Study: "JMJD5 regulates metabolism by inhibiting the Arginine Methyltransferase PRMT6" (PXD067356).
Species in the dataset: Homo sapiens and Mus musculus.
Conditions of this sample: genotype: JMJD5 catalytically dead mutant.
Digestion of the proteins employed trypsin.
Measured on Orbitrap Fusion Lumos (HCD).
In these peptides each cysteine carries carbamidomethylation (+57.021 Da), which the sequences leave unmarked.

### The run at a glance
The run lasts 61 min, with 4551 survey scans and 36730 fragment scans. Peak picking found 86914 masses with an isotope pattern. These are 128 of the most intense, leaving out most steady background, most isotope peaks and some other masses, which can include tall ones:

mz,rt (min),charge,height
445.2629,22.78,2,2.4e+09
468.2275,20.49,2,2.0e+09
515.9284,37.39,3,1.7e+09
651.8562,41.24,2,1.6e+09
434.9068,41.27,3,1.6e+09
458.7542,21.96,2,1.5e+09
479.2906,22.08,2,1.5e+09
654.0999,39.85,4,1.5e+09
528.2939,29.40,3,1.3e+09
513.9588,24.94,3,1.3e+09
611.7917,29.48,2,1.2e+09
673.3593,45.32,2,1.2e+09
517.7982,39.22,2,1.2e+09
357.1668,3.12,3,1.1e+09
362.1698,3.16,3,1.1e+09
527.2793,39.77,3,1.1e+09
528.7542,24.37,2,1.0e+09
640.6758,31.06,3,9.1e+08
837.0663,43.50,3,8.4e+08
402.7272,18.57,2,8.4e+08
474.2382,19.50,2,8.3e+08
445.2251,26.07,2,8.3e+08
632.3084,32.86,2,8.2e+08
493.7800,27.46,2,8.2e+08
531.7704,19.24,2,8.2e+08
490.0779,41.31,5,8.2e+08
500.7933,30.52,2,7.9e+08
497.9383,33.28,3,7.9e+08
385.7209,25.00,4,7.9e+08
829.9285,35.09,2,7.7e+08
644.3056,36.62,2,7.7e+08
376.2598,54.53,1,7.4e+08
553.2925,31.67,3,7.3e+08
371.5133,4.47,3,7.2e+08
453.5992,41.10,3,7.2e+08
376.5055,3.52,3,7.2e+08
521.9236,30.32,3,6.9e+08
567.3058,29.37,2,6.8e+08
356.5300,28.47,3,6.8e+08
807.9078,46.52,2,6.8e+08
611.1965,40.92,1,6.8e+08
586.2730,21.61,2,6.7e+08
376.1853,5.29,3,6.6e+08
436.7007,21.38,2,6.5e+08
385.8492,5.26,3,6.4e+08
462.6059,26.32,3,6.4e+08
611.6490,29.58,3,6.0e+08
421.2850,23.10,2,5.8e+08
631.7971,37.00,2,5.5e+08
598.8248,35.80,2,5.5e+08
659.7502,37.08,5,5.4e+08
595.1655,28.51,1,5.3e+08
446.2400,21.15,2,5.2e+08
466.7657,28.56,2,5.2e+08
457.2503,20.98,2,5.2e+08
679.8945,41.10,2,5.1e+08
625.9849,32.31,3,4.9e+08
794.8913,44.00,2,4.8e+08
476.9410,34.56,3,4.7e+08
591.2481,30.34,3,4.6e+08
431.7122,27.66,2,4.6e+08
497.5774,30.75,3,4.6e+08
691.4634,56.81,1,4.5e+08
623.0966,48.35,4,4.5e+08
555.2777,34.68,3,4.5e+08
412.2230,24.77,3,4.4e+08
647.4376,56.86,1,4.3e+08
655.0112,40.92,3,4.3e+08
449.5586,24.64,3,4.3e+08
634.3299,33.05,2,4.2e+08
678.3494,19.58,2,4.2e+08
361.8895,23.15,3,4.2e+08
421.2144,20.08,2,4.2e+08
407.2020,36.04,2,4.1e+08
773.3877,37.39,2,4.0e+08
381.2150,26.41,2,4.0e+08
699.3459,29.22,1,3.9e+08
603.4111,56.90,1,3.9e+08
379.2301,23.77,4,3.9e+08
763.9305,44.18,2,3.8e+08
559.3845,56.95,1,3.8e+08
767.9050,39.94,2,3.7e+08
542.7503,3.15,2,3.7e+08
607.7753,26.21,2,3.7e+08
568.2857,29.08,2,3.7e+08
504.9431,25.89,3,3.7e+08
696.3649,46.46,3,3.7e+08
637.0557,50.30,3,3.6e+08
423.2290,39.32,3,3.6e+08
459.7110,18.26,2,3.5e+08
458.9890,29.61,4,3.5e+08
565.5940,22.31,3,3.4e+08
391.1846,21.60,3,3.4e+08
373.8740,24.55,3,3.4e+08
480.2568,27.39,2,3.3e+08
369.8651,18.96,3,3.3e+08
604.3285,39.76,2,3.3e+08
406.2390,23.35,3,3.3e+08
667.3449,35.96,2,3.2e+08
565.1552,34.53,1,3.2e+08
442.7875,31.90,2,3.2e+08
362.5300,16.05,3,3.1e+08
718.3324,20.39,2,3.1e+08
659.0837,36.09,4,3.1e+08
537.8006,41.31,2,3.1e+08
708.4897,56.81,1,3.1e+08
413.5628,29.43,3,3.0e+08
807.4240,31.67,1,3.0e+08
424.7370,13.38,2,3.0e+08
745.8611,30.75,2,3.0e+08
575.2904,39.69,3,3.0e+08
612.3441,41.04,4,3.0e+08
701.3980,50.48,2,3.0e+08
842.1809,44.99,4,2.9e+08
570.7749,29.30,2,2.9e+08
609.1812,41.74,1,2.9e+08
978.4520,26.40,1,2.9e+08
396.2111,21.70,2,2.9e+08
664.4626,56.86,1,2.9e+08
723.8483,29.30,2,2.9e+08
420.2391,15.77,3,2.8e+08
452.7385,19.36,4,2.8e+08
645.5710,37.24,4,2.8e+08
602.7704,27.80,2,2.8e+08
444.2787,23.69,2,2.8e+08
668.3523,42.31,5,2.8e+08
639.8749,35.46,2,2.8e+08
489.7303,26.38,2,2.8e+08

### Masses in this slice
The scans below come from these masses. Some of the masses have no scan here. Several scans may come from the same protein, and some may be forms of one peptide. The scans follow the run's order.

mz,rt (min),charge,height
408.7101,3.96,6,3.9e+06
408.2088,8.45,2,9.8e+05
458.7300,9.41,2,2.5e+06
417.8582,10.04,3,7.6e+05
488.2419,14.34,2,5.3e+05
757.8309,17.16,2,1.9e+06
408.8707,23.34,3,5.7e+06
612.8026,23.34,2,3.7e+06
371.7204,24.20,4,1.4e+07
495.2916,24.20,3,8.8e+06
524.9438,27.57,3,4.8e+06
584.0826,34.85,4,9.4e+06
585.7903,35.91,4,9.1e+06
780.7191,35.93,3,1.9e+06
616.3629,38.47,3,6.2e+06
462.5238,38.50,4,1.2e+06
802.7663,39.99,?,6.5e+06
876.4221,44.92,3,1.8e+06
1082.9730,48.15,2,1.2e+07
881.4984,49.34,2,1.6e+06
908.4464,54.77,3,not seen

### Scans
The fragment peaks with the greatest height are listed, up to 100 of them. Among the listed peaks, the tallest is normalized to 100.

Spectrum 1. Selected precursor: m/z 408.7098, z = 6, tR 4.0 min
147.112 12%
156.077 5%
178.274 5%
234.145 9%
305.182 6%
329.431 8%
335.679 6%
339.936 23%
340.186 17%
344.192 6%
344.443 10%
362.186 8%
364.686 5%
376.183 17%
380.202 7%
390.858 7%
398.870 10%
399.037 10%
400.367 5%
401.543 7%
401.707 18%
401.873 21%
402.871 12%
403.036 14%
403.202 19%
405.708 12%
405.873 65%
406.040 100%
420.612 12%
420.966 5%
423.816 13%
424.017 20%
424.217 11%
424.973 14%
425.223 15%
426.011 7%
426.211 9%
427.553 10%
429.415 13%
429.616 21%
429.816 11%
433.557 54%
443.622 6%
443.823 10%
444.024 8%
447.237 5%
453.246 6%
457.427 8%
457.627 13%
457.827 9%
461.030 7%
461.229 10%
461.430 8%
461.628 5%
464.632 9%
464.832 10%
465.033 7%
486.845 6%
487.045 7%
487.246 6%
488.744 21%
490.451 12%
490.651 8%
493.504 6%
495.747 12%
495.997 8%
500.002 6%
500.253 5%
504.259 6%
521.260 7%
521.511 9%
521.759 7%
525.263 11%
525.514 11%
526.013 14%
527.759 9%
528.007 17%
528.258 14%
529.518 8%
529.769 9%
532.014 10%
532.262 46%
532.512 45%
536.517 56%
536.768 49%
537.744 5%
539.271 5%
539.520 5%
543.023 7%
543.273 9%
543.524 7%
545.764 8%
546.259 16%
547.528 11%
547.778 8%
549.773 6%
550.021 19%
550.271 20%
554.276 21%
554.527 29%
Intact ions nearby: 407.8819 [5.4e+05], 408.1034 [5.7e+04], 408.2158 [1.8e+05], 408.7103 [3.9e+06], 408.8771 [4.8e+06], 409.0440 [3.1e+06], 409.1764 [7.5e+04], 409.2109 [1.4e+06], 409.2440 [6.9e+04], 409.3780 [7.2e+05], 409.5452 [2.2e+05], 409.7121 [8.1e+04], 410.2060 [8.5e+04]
Peptide matches: no peptide assigned

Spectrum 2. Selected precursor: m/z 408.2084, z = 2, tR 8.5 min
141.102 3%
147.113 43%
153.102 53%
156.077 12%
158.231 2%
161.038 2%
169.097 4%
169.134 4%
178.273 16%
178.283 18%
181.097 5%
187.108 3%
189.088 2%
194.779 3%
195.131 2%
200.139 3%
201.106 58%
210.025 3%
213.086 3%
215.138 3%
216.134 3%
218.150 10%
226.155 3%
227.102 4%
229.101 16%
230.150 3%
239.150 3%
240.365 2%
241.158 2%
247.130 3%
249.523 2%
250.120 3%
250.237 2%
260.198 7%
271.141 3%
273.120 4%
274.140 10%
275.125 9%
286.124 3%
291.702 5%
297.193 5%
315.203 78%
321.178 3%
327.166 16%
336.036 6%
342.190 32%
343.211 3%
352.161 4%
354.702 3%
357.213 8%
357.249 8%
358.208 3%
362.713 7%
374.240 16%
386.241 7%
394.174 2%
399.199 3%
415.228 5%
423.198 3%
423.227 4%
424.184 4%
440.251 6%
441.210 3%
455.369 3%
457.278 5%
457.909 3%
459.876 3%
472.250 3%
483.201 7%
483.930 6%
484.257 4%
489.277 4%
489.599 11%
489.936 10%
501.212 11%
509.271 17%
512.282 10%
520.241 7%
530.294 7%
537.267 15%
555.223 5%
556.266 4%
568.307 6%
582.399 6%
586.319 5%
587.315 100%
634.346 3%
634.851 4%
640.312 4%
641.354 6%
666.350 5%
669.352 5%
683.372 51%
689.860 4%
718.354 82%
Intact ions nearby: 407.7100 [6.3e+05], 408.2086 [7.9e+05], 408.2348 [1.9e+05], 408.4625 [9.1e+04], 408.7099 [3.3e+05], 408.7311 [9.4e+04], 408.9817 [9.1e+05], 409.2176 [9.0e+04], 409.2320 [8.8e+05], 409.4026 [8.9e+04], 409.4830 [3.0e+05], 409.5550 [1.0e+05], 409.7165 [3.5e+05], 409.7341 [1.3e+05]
Peptide matches: no confident match

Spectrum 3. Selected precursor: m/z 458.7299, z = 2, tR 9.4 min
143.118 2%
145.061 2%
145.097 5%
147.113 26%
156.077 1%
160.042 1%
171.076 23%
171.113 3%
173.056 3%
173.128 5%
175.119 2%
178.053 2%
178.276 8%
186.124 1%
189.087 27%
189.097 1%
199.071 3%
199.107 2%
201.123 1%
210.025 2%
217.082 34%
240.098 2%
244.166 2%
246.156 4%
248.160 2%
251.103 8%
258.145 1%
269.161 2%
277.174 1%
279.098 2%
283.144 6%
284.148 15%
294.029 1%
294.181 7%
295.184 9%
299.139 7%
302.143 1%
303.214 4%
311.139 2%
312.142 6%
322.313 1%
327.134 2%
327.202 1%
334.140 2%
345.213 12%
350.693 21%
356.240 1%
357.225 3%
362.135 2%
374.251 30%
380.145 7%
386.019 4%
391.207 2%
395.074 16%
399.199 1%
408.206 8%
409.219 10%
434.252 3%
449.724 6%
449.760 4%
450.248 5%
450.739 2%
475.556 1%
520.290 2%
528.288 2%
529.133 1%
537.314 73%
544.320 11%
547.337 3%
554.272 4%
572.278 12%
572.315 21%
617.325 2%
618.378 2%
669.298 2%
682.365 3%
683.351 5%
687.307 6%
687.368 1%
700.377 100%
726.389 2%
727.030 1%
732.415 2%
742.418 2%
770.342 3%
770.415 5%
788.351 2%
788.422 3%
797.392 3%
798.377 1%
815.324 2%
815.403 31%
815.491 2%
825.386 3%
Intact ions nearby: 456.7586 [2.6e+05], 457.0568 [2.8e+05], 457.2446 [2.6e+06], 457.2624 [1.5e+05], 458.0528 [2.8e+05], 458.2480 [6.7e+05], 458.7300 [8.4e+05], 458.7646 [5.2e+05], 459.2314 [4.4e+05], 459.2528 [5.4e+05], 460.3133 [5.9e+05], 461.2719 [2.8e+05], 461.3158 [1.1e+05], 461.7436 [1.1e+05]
Peptide matches: {"TDYYARK": 0.99}
Protein: Large ribosomal subunit protein uL18 (RPL5, P46777)
Fragment assignments: 147.113 is y1; 303.214 is y2; 374.251 is y3; 537.314 is y4; 269.161 is y4(2+); 700.377 is y5; 350.693 is y5(2+); 815.403 is y6; 408.206 is y6(2+); 217.082 is b2; 380.145 is b3; 770.342 is b6; 356.240 is y3-H2O; 357.225 is y3-NH3; 520.290 is y4-NH3; 683.351 is y5-NH3; 797.392 is y6-H2O; 798.377 is y6-NH3; 399.199 is y6-H2O(2+); 199.071 is b2-H2O; 362.135 is b3-H2O; 189.087 is a2; 449.724 is precursor-H2O(2+); 251.103 is internal DY-CO; 279.098 is internal DY; 299.139 is internal YY-CO; 327.134 is internal YY; 391.207 is internal YAR; 554.272 is internal YYAR
Apparently also in the isolation window: QGNAIMRK (2+, m/z 459.25): 434.252 is y3; 547.337 is y4; 618.378 is y5; 732.415 is y6

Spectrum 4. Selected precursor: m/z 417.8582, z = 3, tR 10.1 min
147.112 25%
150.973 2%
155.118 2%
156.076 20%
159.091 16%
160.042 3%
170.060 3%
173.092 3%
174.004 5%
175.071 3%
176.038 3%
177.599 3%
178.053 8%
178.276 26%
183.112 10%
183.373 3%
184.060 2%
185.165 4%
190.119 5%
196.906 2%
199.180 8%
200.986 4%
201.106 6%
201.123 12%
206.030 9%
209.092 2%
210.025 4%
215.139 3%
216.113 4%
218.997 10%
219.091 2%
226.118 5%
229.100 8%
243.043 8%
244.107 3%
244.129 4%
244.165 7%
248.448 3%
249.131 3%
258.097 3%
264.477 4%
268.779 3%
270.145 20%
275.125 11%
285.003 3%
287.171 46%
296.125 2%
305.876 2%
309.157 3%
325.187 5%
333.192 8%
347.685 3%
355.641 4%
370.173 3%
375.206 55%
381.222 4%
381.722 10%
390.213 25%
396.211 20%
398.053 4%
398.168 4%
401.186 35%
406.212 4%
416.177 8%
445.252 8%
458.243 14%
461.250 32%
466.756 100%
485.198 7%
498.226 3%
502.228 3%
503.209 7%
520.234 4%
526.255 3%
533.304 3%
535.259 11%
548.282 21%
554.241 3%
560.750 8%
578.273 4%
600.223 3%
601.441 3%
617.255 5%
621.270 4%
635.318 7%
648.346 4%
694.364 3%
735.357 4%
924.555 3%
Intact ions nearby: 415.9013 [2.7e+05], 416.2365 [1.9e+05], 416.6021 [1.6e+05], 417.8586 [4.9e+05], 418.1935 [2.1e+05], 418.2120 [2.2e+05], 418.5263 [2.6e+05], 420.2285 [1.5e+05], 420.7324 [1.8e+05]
Peptide matches: {"DKGDSNSSAGWK": 0.99}
Protein: Forkhead box protein O1 (FOXO1, Q12778) (or a close relative)
Fragment assignments: 147.112 is y1; 333.192 is y2; 390.213 is y3; 461.250 is y4; 548.282 is y5; 635.318 is y6; 244.129 is b2; 416.177 is b4; 503.209 is b5; 617.255 is b6; 309.157 is y6-H2O(2+); 226.118 is b2-H2O; 398.168 is b4-H2O; 485.198 is b5-H2O; 600.223 is b6-NH3; 159.091 is Imm-W

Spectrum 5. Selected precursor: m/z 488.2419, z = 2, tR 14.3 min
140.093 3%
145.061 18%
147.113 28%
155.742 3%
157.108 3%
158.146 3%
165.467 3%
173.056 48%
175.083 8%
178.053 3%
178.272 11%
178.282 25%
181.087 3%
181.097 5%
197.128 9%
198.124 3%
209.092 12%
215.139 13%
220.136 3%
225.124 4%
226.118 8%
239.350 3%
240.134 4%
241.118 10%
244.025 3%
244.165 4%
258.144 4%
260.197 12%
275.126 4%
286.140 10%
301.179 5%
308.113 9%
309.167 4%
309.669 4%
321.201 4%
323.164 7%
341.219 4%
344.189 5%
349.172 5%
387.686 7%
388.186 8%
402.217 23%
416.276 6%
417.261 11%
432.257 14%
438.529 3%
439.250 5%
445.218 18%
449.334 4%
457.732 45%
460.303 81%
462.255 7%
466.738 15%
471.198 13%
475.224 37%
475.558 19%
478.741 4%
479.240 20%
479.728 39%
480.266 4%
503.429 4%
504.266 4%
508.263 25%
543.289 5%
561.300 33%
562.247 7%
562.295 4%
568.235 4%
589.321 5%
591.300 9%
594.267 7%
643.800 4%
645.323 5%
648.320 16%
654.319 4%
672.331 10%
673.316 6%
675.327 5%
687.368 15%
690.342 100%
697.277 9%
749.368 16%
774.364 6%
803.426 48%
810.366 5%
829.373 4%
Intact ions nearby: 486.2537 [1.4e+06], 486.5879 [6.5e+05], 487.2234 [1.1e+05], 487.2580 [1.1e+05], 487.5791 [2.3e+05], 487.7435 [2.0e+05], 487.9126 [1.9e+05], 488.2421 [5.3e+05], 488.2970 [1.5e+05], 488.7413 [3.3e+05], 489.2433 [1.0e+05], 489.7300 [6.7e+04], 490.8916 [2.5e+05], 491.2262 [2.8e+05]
Peptide matches: {"[Carbamyl]-EIEEREK": 0.45, "[Carbamyl]-ELEEREK": 0.45}
Mass alone cannot separate the I and L versions.
Protein: Splicing factor 45 (RBM17, Q96I25) (or a close relative)
Fragment assignments (top candidate): 147.113 is y1; 432.257 is y3; 561.300 is y4; 690.342 is y5; 803.426 is y6; 402.217 is y6(2+); 173.056 is b1; 286.140 is b2; 829.373 is b6; 543.289 is y4-H2O; 672.331 is y5-H2O; 673.316 is y5-NH3; 145.061 is a1; 258.144 is a2; 479.240 is precursor-H2O(2+); 479.728 is precursor-NH3(2+)

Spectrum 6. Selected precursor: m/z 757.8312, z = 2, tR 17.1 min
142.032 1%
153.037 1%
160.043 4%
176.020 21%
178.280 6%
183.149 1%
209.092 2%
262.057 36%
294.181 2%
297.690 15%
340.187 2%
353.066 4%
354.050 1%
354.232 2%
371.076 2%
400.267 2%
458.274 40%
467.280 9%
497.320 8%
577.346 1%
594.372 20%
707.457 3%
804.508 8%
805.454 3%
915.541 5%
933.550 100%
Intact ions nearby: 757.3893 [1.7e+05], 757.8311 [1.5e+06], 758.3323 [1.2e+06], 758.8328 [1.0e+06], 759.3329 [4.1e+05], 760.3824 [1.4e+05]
Peptide matches: unknown

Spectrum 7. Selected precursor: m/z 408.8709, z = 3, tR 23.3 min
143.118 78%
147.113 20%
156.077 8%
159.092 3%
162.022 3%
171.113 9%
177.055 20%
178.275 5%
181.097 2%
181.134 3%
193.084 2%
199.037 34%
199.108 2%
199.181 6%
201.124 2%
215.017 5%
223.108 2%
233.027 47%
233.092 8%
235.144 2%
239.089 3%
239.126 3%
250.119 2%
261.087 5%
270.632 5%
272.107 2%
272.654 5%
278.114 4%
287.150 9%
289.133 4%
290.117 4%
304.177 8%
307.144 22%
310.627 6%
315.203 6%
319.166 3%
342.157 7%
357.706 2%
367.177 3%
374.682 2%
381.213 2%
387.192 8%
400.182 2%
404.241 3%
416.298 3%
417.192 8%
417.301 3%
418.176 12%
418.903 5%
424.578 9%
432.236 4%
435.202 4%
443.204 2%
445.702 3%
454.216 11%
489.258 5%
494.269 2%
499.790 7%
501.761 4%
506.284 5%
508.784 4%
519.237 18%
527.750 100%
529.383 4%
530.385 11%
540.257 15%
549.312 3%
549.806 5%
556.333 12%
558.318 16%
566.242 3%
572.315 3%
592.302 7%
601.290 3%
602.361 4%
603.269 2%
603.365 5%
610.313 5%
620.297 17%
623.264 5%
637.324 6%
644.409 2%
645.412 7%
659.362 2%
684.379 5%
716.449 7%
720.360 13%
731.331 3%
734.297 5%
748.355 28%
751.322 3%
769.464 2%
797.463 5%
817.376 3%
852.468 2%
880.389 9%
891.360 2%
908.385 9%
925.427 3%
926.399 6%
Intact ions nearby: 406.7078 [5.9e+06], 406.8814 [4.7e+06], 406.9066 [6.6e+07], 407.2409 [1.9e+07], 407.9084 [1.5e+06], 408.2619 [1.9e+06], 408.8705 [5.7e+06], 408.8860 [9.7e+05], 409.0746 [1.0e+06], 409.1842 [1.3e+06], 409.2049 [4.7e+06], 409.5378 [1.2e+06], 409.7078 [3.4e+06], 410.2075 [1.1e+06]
Peptide matches: {"GLFRQGMQCK": 0.99}
Protein: Serine/threonine-protein kinase D3 (PRKD3, O94806)
Fragment assignments: 147.113 is y1; 307.144 is y2; 435.202 is y3; 566.242 is y4; 623.264 is y5; 751.322 is y6; 454.216 is y7(2+); 527.750 is y8(2+); 171.113 is b2; 659.362 is b6; 289.133 is y2-H2O; 290.117 is y2-NH3; 417.192 is y3-H2O; 418.176 is y3-NH3; 734.297 is y6-NH3; 445.702 is y7-NH3(2+); 519.237 is y8-NH3(2+); 387.192 is b7-NH3(2+); 143.118 is a2; 432.236 is internal FRQ; 489.258 is internal FRQG

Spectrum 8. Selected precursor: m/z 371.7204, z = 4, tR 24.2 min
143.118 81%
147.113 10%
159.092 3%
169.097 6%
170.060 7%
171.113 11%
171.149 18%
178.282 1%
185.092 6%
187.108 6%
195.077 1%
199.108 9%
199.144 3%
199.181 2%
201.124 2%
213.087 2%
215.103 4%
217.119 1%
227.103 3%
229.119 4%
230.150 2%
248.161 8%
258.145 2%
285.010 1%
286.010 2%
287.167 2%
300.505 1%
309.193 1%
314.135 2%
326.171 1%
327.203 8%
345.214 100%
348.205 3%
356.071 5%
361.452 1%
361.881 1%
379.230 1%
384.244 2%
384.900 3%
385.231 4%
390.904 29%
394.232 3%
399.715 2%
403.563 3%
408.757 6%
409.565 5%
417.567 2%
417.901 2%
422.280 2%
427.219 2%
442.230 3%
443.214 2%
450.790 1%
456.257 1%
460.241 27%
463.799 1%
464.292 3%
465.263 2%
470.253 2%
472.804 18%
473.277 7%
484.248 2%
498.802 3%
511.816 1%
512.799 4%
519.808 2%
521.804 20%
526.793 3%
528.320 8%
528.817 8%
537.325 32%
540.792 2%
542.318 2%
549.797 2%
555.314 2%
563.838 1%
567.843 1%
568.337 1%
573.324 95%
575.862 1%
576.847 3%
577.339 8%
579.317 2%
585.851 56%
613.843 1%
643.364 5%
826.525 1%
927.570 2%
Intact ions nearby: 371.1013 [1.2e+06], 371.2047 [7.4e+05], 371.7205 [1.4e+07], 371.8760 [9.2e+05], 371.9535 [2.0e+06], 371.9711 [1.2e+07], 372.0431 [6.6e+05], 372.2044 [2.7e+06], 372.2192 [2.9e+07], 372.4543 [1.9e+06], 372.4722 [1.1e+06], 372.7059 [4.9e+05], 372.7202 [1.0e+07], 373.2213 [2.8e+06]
Peptide matches: {"VVDPETGRTRLIK": 0.99}
Protein: ADP-ribosylation factor-like protein 6-interacting protein 4 (ARL6IP4, Q66PJ3)
Fragment assignments: 147.113 is y1; 422.280 is y7(2+); 472.804 is y8(2+); 537.325 is y9(2+); 585.851 is y10(2+); 390.904 is y10(3+); 643.364 is y11(2+); 199.144 is b2; 826.525 is y7-NH3; 927.570 is y8-NH3; 463.799 is y8-H2O(2+); 464.292 is y8-NH3(2+); 528.320 is y9-H2O(2+); 528.817 is y9-NH3(2+); 576.847 is y10-H2O(2+); 577.339 is y10-NH3(2+); 171.149 is a2

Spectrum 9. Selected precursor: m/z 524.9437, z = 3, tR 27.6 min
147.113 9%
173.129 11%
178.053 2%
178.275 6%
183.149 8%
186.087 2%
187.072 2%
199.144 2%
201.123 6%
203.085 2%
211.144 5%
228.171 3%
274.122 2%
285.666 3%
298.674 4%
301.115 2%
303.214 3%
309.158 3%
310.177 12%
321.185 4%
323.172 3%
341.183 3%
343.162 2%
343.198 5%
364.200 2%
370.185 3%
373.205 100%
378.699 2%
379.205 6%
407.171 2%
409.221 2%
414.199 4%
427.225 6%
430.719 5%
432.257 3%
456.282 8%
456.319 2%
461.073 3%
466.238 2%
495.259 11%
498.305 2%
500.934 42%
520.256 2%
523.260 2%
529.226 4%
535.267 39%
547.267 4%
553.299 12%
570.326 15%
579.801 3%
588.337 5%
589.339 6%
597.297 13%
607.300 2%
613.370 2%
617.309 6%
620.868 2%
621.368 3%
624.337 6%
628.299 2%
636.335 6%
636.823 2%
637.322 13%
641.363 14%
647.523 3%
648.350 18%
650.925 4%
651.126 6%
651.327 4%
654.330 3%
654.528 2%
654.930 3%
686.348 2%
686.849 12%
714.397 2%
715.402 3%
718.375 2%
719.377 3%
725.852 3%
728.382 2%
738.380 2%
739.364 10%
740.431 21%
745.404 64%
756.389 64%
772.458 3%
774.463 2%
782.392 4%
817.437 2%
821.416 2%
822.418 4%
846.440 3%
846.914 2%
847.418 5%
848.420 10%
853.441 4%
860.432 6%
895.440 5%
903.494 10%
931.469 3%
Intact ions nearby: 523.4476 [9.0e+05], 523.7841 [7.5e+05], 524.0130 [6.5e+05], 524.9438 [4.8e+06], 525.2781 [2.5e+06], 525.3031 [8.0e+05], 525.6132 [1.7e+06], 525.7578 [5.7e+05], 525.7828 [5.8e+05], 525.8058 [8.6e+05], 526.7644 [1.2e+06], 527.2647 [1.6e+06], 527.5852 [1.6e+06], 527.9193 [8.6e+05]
Peptide matches: no reliable match

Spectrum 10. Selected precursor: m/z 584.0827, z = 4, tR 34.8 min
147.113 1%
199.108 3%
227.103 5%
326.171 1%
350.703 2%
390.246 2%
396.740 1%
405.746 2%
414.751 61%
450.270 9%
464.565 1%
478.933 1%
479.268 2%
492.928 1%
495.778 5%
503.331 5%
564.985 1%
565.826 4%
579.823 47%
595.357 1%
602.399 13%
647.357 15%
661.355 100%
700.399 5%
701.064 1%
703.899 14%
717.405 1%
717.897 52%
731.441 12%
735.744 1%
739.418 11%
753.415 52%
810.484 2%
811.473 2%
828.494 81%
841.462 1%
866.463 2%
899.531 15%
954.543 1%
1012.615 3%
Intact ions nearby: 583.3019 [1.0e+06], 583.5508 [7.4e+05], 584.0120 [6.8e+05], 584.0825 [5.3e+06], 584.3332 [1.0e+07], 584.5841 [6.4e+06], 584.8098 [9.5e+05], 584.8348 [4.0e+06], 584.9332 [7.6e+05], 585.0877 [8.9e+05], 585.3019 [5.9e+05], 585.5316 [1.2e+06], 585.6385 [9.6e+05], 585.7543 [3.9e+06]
Peptide matches: {"SFRRSVVGTPAYLAPEVLRSK": 0.99}
Protein: Serine/threonine-protein kinase D3 (PRKD3, O94806)
Fragment assignments: 147.113 is y1; 390.246 is y3; 503.331 is y4; 602.399 is y5; 731.441 is y6; 828.494 is y7; 414.751 is y7(2+); 899.531 is y8; 450.270 is y8(2+); 1012.615 is y9; 495.778 is b9(2+); 579.823 is b11(2+); 661.355 is b12(2+); 717.897 is b13(2+); 478.933 is b13(3+); 753.415 is b14(2+); 866.463 is b16(2+); 810.484 is y7-H2O; 811.473 is y7-NH3; 405.746 is y7-H2O(2+); 199.108 is internal TP; 227.103 is internal PE; 326.171 is internal PEV; 595.357 is internal PEVLR; 479.268 is b13(3+)+i

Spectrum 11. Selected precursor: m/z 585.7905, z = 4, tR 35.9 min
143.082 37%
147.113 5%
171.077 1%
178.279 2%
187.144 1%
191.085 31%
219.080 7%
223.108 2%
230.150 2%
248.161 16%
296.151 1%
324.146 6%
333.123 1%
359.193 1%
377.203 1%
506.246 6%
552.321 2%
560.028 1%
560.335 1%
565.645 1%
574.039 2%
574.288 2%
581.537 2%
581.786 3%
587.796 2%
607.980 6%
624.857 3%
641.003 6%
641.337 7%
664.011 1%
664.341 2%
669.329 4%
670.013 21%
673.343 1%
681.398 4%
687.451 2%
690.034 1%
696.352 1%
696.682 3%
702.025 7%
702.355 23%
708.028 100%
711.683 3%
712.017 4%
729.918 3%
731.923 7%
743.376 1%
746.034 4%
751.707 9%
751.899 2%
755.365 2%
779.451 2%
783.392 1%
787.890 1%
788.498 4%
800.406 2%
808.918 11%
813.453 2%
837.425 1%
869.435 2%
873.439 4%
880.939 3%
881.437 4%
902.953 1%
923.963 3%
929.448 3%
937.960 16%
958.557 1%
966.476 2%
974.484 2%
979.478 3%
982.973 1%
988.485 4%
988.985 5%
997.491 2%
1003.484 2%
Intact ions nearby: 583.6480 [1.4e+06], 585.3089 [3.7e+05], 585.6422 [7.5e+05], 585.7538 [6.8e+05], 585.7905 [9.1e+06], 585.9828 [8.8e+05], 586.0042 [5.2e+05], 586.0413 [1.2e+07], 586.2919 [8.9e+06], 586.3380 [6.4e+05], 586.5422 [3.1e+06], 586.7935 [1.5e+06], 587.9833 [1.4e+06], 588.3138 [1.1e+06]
Peptide matches: {"SMNSVTRNLYHRFIDEETK": 0.99}
Protein: SKA complex subunit 1 (SKA1, Q96BD8)
Fragment assignments: 147.113 is y1; 248.161 is y2; 377.203 is y3; 506.246 is y4; 587.796 is y9(2+); 669.329 is y10(2+); 607.980 is y14(3+); 641.003 is y15(3+); 670.013 is y16(3+); 708.028 is y17(3+); 751.707 is y18(3+); 219.080 is b2; 333.123 is b3; 230.150 is y2-H2O; 359.193 is y3-H2O; 902.953 is y14-NH3(2+); 191.085 is a2; 581.537 is precursor-NH3(4+); 581.786 is precursor-NH3(4+)+i; 641.337 is y15(3+)+i

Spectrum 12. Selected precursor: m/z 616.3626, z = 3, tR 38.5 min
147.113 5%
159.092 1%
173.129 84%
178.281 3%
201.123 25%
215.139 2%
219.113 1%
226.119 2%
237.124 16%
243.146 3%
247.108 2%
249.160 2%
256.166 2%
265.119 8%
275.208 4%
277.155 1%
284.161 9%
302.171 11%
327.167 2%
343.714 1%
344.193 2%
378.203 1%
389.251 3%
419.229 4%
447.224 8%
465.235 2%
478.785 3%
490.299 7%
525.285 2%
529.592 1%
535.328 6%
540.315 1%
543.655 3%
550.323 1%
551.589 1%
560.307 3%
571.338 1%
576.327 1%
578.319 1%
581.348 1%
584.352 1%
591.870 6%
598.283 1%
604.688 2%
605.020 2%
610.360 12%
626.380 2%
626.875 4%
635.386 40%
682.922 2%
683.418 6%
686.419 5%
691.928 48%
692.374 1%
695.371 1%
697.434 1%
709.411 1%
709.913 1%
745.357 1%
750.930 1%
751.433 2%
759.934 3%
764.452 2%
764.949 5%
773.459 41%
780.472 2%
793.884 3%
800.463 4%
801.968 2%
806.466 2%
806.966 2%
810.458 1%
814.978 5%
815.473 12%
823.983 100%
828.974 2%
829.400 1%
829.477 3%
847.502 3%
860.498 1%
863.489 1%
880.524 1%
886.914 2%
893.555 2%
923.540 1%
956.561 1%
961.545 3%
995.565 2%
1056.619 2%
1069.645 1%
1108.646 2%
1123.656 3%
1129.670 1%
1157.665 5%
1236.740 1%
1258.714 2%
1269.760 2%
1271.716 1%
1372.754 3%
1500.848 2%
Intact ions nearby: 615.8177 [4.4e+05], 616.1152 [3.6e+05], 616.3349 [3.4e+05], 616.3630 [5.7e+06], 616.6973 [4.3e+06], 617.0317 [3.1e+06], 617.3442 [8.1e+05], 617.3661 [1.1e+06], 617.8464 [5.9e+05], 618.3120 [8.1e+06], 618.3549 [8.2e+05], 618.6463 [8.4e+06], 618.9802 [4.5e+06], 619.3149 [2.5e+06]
Peptide matches: {"SLTYLSILRNPVTNKK": 0.99}
Protein: U2 small nuclear ribonucleoprotein A' (SNRPA1, P09661)
Fragment assignments: 147.113 is y1; 275.208 is y2; 389.251 is y3; 490.299 is y4; 686.419 is y6; 343.714 is y6(2+); 800.463 is y7; 956.561 is y8; 478.785 is y8(2+); 1069.645 is y9; 535.328 is y9(2+); 591.870 is y10(2+); 1269.760 is y11; 635.386 is y11(2+); 691.928 is y12(2+); 773.459 is y13(2+); 823.983 is y14(2+); 880.524 is y15(2+); 201.123 is b2; 302.171 is b3; 465.235 is b4; 578.319 is b5; 1258.714 is b11; 626.380 is y11-H2O(2+); 626.875 is y11-NH3(2+); 682.922 is y12-H2O(2+); 683.418 is y12-NH3(2+); 764.452 is y13-H2O(2+); 764.949 is y13-NH3(2+); 814.978 is y14-H2O(2+); 815.473 is y14-NH3(2+); 284.161 is b3-H2O; 447.224 is b4-H2O; 560.307 is b5-H2O; 173.129 is a2; 550.323 is a5; 610.360 is precursor-H2O(3+); 215.139 is internal LT; 237.124 is internal TY-CO; 243.146 is internal NK; 247.108 is internal TY-H2O; 249.160 is internal YL-CO; 265.119 is internal TY; 277.155 is internal YL; 344.193 is internal TNK; 378.203 is internal LTY; 540.315 is internal PVTNK

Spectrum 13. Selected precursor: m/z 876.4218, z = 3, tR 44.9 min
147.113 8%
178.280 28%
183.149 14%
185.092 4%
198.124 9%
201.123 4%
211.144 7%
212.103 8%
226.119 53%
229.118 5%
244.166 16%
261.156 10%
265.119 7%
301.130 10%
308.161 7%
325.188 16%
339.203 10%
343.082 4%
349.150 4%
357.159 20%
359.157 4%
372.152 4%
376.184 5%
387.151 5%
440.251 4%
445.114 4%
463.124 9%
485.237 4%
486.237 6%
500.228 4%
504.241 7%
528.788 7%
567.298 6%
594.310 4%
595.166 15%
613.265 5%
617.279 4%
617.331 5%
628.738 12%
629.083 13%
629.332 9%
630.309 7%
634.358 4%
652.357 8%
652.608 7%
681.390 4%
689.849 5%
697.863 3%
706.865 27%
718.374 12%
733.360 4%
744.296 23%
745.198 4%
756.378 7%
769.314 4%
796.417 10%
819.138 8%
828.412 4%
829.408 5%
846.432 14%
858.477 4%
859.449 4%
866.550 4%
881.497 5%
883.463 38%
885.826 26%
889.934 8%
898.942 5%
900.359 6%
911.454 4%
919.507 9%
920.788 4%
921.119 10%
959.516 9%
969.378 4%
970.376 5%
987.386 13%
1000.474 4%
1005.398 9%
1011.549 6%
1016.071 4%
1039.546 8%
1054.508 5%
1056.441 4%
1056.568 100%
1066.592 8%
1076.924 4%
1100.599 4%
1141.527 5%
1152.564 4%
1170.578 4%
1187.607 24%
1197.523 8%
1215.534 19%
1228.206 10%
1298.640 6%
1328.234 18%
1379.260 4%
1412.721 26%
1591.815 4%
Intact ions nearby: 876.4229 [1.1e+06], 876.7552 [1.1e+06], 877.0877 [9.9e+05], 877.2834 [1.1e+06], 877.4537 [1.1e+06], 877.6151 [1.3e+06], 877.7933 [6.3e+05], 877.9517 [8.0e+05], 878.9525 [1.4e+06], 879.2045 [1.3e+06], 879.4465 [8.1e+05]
Peptide matches: {"YTYGQSSMSPLPQMPIQTLQDNK": 0.99}
Protein: Forkhead box protein O1 (FOXO1, Q12778)
Fragment assignments: 147.113 is y1; 261.156 is y2; 376.184 is y3; 504.241 is y4; 617.331 is y5; 718.374 is y6; 846.432 is y7; 959.516 is y8; 1056.568 is y9; 528.788 is y9(2+); 1187.607 is y10; 594.310 is y10(2+); 1412.721 is y12; 706.865 is y12(2+); 265.119 is b2; 613.265 is b5; 1005.398 is b9; 1215.534 is b11; 359.157 is y3-NH3; 829.408 is y7-NH3; 1039.546 is y9-NH3; 1170.578 is y10-NH3; 1298.640 is y11-NH3; 697.863 is y12-H2O(2+); 769.314 is b7-H2O; 900.359 is b8-H2O; 987.386 is b9-H2O; 1197.523 is b11-H2O; 339.203 is internal LPQ; 349.150 is internal YGQ; 357.159 is internal PQM; 440.251 is internal PIQT; 567.298 is internal PLPQM; 681.390 is internal PIQTLQ

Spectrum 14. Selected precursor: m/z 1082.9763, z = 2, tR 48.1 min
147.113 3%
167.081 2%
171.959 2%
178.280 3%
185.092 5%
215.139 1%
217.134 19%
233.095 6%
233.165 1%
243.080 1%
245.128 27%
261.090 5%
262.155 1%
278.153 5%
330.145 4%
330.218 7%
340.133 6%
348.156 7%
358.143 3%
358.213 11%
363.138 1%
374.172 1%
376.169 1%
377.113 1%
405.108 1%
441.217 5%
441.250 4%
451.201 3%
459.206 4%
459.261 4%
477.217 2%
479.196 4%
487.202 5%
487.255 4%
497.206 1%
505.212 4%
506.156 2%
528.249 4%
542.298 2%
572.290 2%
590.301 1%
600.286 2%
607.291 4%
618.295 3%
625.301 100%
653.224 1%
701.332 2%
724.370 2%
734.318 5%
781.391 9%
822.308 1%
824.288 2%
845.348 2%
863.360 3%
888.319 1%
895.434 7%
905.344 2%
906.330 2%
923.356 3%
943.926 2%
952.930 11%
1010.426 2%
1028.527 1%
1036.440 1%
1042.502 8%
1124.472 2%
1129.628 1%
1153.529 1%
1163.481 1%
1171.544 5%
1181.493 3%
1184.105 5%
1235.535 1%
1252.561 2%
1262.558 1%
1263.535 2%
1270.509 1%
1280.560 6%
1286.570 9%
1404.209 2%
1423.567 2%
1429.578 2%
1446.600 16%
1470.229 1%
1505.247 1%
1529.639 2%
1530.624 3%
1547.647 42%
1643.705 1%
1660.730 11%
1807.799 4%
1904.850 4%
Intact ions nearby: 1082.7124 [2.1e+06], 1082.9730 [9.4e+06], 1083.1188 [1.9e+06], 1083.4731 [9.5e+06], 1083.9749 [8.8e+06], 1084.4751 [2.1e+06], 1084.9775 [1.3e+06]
Peptide matches: {"EMPFITCDEFNGVPSYMK": 0.99}
Protein: SKA complex subunit 1 (SKA1, Q96BD8)
Fragment assignments: 147.113 is y1; 278.153 is y2; 441.217 is y3; 528.249 is y4; 625.301 is y5; 724.370 is y6; 781.391 is y7; 895.434 is y8; 1042.502 is y9; 1171.544 is y10; 1286.570 is y11; 1446.600 is y12; 1547.647 is y13; 1660.730 is y14; 1807.799 is y15; 1904.850 is y16; 952.930 is y16(2+); 261.090 is b2; 358.143 is b3; 505.212 is b4; 618.295 is b5; 1270.509 is b10; 607.291 is y5-H2O; 1153.529 is y10-H2O; 1429.578 is y12-NH3; 1529.639 is y13-H2O; 1530.624 is y13-NH3; 1643.705 is y14-NH3; 943.926 is y16-H2O(2+); 243.080 is b2-H2O; 340.133 is b3-H2O; 487.202 is b4-H2O; 600.286 is b5-H2O; 701.332 is b6-H2O; 1423.567 is b12-H2O; 233.095 is a2; 330.145 is a3; 477.217 is a4; 590.301 is a5; 167.081 is internal PS-H2O; 185.092 is internal PS; 215.139 is internal IT; 217.134 is internal PF-CO; 245.128 is internal PF; 348.156 is internal PSY; 358.213 is internal PFI; 376.169 is internal MPF; 377.113 is internal TCD; 405.108 is internal CDE; 459.261 is internal PFIT; 479.196 is internal PSYM; 506.156 is internal TCDE; 734.318 is internal PFITCD

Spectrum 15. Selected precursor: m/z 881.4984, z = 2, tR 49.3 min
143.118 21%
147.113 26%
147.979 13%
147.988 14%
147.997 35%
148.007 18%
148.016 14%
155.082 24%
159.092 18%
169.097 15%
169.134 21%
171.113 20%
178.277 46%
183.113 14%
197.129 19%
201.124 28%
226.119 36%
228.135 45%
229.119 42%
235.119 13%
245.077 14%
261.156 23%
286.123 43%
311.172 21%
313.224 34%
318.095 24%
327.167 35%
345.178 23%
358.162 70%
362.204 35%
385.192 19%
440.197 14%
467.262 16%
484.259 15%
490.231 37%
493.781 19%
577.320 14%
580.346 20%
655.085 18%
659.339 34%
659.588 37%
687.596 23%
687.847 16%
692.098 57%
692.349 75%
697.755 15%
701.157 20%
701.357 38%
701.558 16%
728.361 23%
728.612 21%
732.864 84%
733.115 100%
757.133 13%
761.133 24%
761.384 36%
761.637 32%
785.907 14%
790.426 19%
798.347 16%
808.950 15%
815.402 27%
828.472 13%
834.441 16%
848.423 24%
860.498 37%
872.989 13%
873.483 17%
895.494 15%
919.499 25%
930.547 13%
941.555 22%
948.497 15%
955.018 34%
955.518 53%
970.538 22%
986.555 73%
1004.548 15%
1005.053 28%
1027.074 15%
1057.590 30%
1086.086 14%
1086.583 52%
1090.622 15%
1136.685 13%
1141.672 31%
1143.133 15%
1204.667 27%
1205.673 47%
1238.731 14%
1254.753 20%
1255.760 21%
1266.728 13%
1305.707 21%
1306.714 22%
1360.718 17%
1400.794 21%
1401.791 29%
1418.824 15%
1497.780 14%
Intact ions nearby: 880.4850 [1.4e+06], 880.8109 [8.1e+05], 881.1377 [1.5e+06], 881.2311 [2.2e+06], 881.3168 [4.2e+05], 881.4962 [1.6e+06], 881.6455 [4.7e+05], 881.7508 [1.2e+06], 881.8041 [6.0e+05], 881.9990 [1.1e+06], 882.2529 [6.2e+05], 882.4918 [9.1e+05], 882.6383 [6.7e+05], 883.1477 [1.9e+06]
Peptide matches: {"[Carbamyl]-SLTYLSILRNPVTNK": 0.35}
Protein: U2 small nuclear ribonucleoprotein A' (SNRPA1, P09661), if the peptide is right
Fragment assignments: 147.113 is y1; 261.156 is y2; 362.204 is y3; 828.472 is y7; 941.555 is y8; 1141.672 is y10; 1254.753 is y11; 345.178 is b3; 1090.622 is b9; 1204.667 is b10; 1400.794 is b12; 226.119 is b2-H2O; 327.167 is b3-H2O; 490.231 is b4-H2O; 872.989 is precursor-NH3(2+); 1255.760 is y11+i; 1401.791 is b12+i

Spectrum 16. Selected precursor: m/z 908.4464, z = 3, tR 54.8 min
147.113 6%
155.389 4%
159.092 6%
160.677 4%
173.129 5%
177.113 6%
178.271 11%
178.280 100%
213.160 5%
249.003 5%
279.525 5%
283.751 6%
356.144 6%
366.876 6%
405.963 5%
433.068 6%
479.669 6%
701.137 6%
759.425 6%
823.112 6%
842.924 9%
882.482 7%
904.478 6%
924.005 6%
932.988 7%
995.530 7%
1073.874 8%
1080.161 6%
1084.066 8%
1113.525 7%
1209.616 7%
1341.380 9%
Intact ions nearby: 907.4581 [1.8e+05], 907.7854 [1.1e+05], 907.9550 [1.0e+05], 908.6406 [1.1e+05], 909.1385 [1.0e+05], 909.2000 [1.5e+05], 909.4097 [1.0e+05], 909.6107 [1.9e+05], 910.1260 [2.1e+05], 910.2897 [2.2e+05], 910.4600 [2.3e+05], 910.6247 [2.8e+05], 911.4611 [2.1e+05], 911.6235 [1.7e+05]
Peptide matches: unknown

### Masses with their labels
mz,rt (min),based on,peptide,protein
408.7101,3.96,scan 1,not assigned,-
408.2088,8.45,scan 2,not assigned,-
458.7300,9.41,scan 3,TDYYARK,RPL5
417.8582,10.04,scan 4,DKGDSNSSAGWK,FOXO1 (or a close relative)
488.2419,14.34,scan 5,[Carbamyl]-EIEEREK (I or L uncertain),RBM17 (or a close relative)
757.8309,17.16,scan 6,not assigned,-
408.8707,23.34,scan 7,GLFRQGMQCK,PRKD3
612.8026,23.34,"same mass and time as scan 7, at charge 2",GLFRQGMQCK,PRKD3
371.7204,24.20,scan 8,VVDPETGRTRLIK,ARL6IP4
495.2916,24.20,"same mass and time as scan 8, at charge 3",VVDPETGRTRLIK,ARL6IP4
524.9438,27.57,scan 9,not assigned,-
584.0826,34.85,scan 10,SFRRSVVGTPAYLAPEVLRSK,PRKD3
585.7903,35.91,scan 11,SMNSVTRNLYHRFIDEETK,SKA1
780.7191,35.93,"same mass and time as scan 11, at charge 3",SMNSVTRNLYHRFIDEETK,SKA1
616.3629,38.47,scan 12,SLTYLSILRNPVTNKK,SNRPA1
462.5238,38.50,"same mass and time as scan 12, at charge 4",SLTYLSILRNPVTNKK,SNRPA1
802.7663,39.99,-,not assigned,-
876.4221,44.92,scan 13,YTYGQSSMSPLPQMPIQTLQDNK,FOXO1
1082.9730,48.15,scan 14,EMPFITCDEFNGVPSYMK,SKA1
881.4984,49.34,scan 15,[Carbamyl]-SLTYLSILRNPVTNK (only a guess),"SNRPA1, if the peptide is right"
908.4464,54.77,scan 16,not assigned,-

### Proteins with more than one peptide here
- Scans 4 and 13: 2 peptides of Forkhead box protein O1 (FOXO1, Q12778). These scans cover residues 199-210 and 424-446 of its 655 residues. 1 of the peptides could also come from a close relative.
- Scans 7 and 10: 2 peptides of Serine/threonine-protein kinase D3 (PRKD3, O94806). These scans cover residues 294-303 and 731-751 of its 890 residues.
- Scans 11 and 14: 2 peptides of SKA complex subunit 1 (SKA1, Q96BD8). These scans cover residues 136-153 and 185-203 of its 255 residues.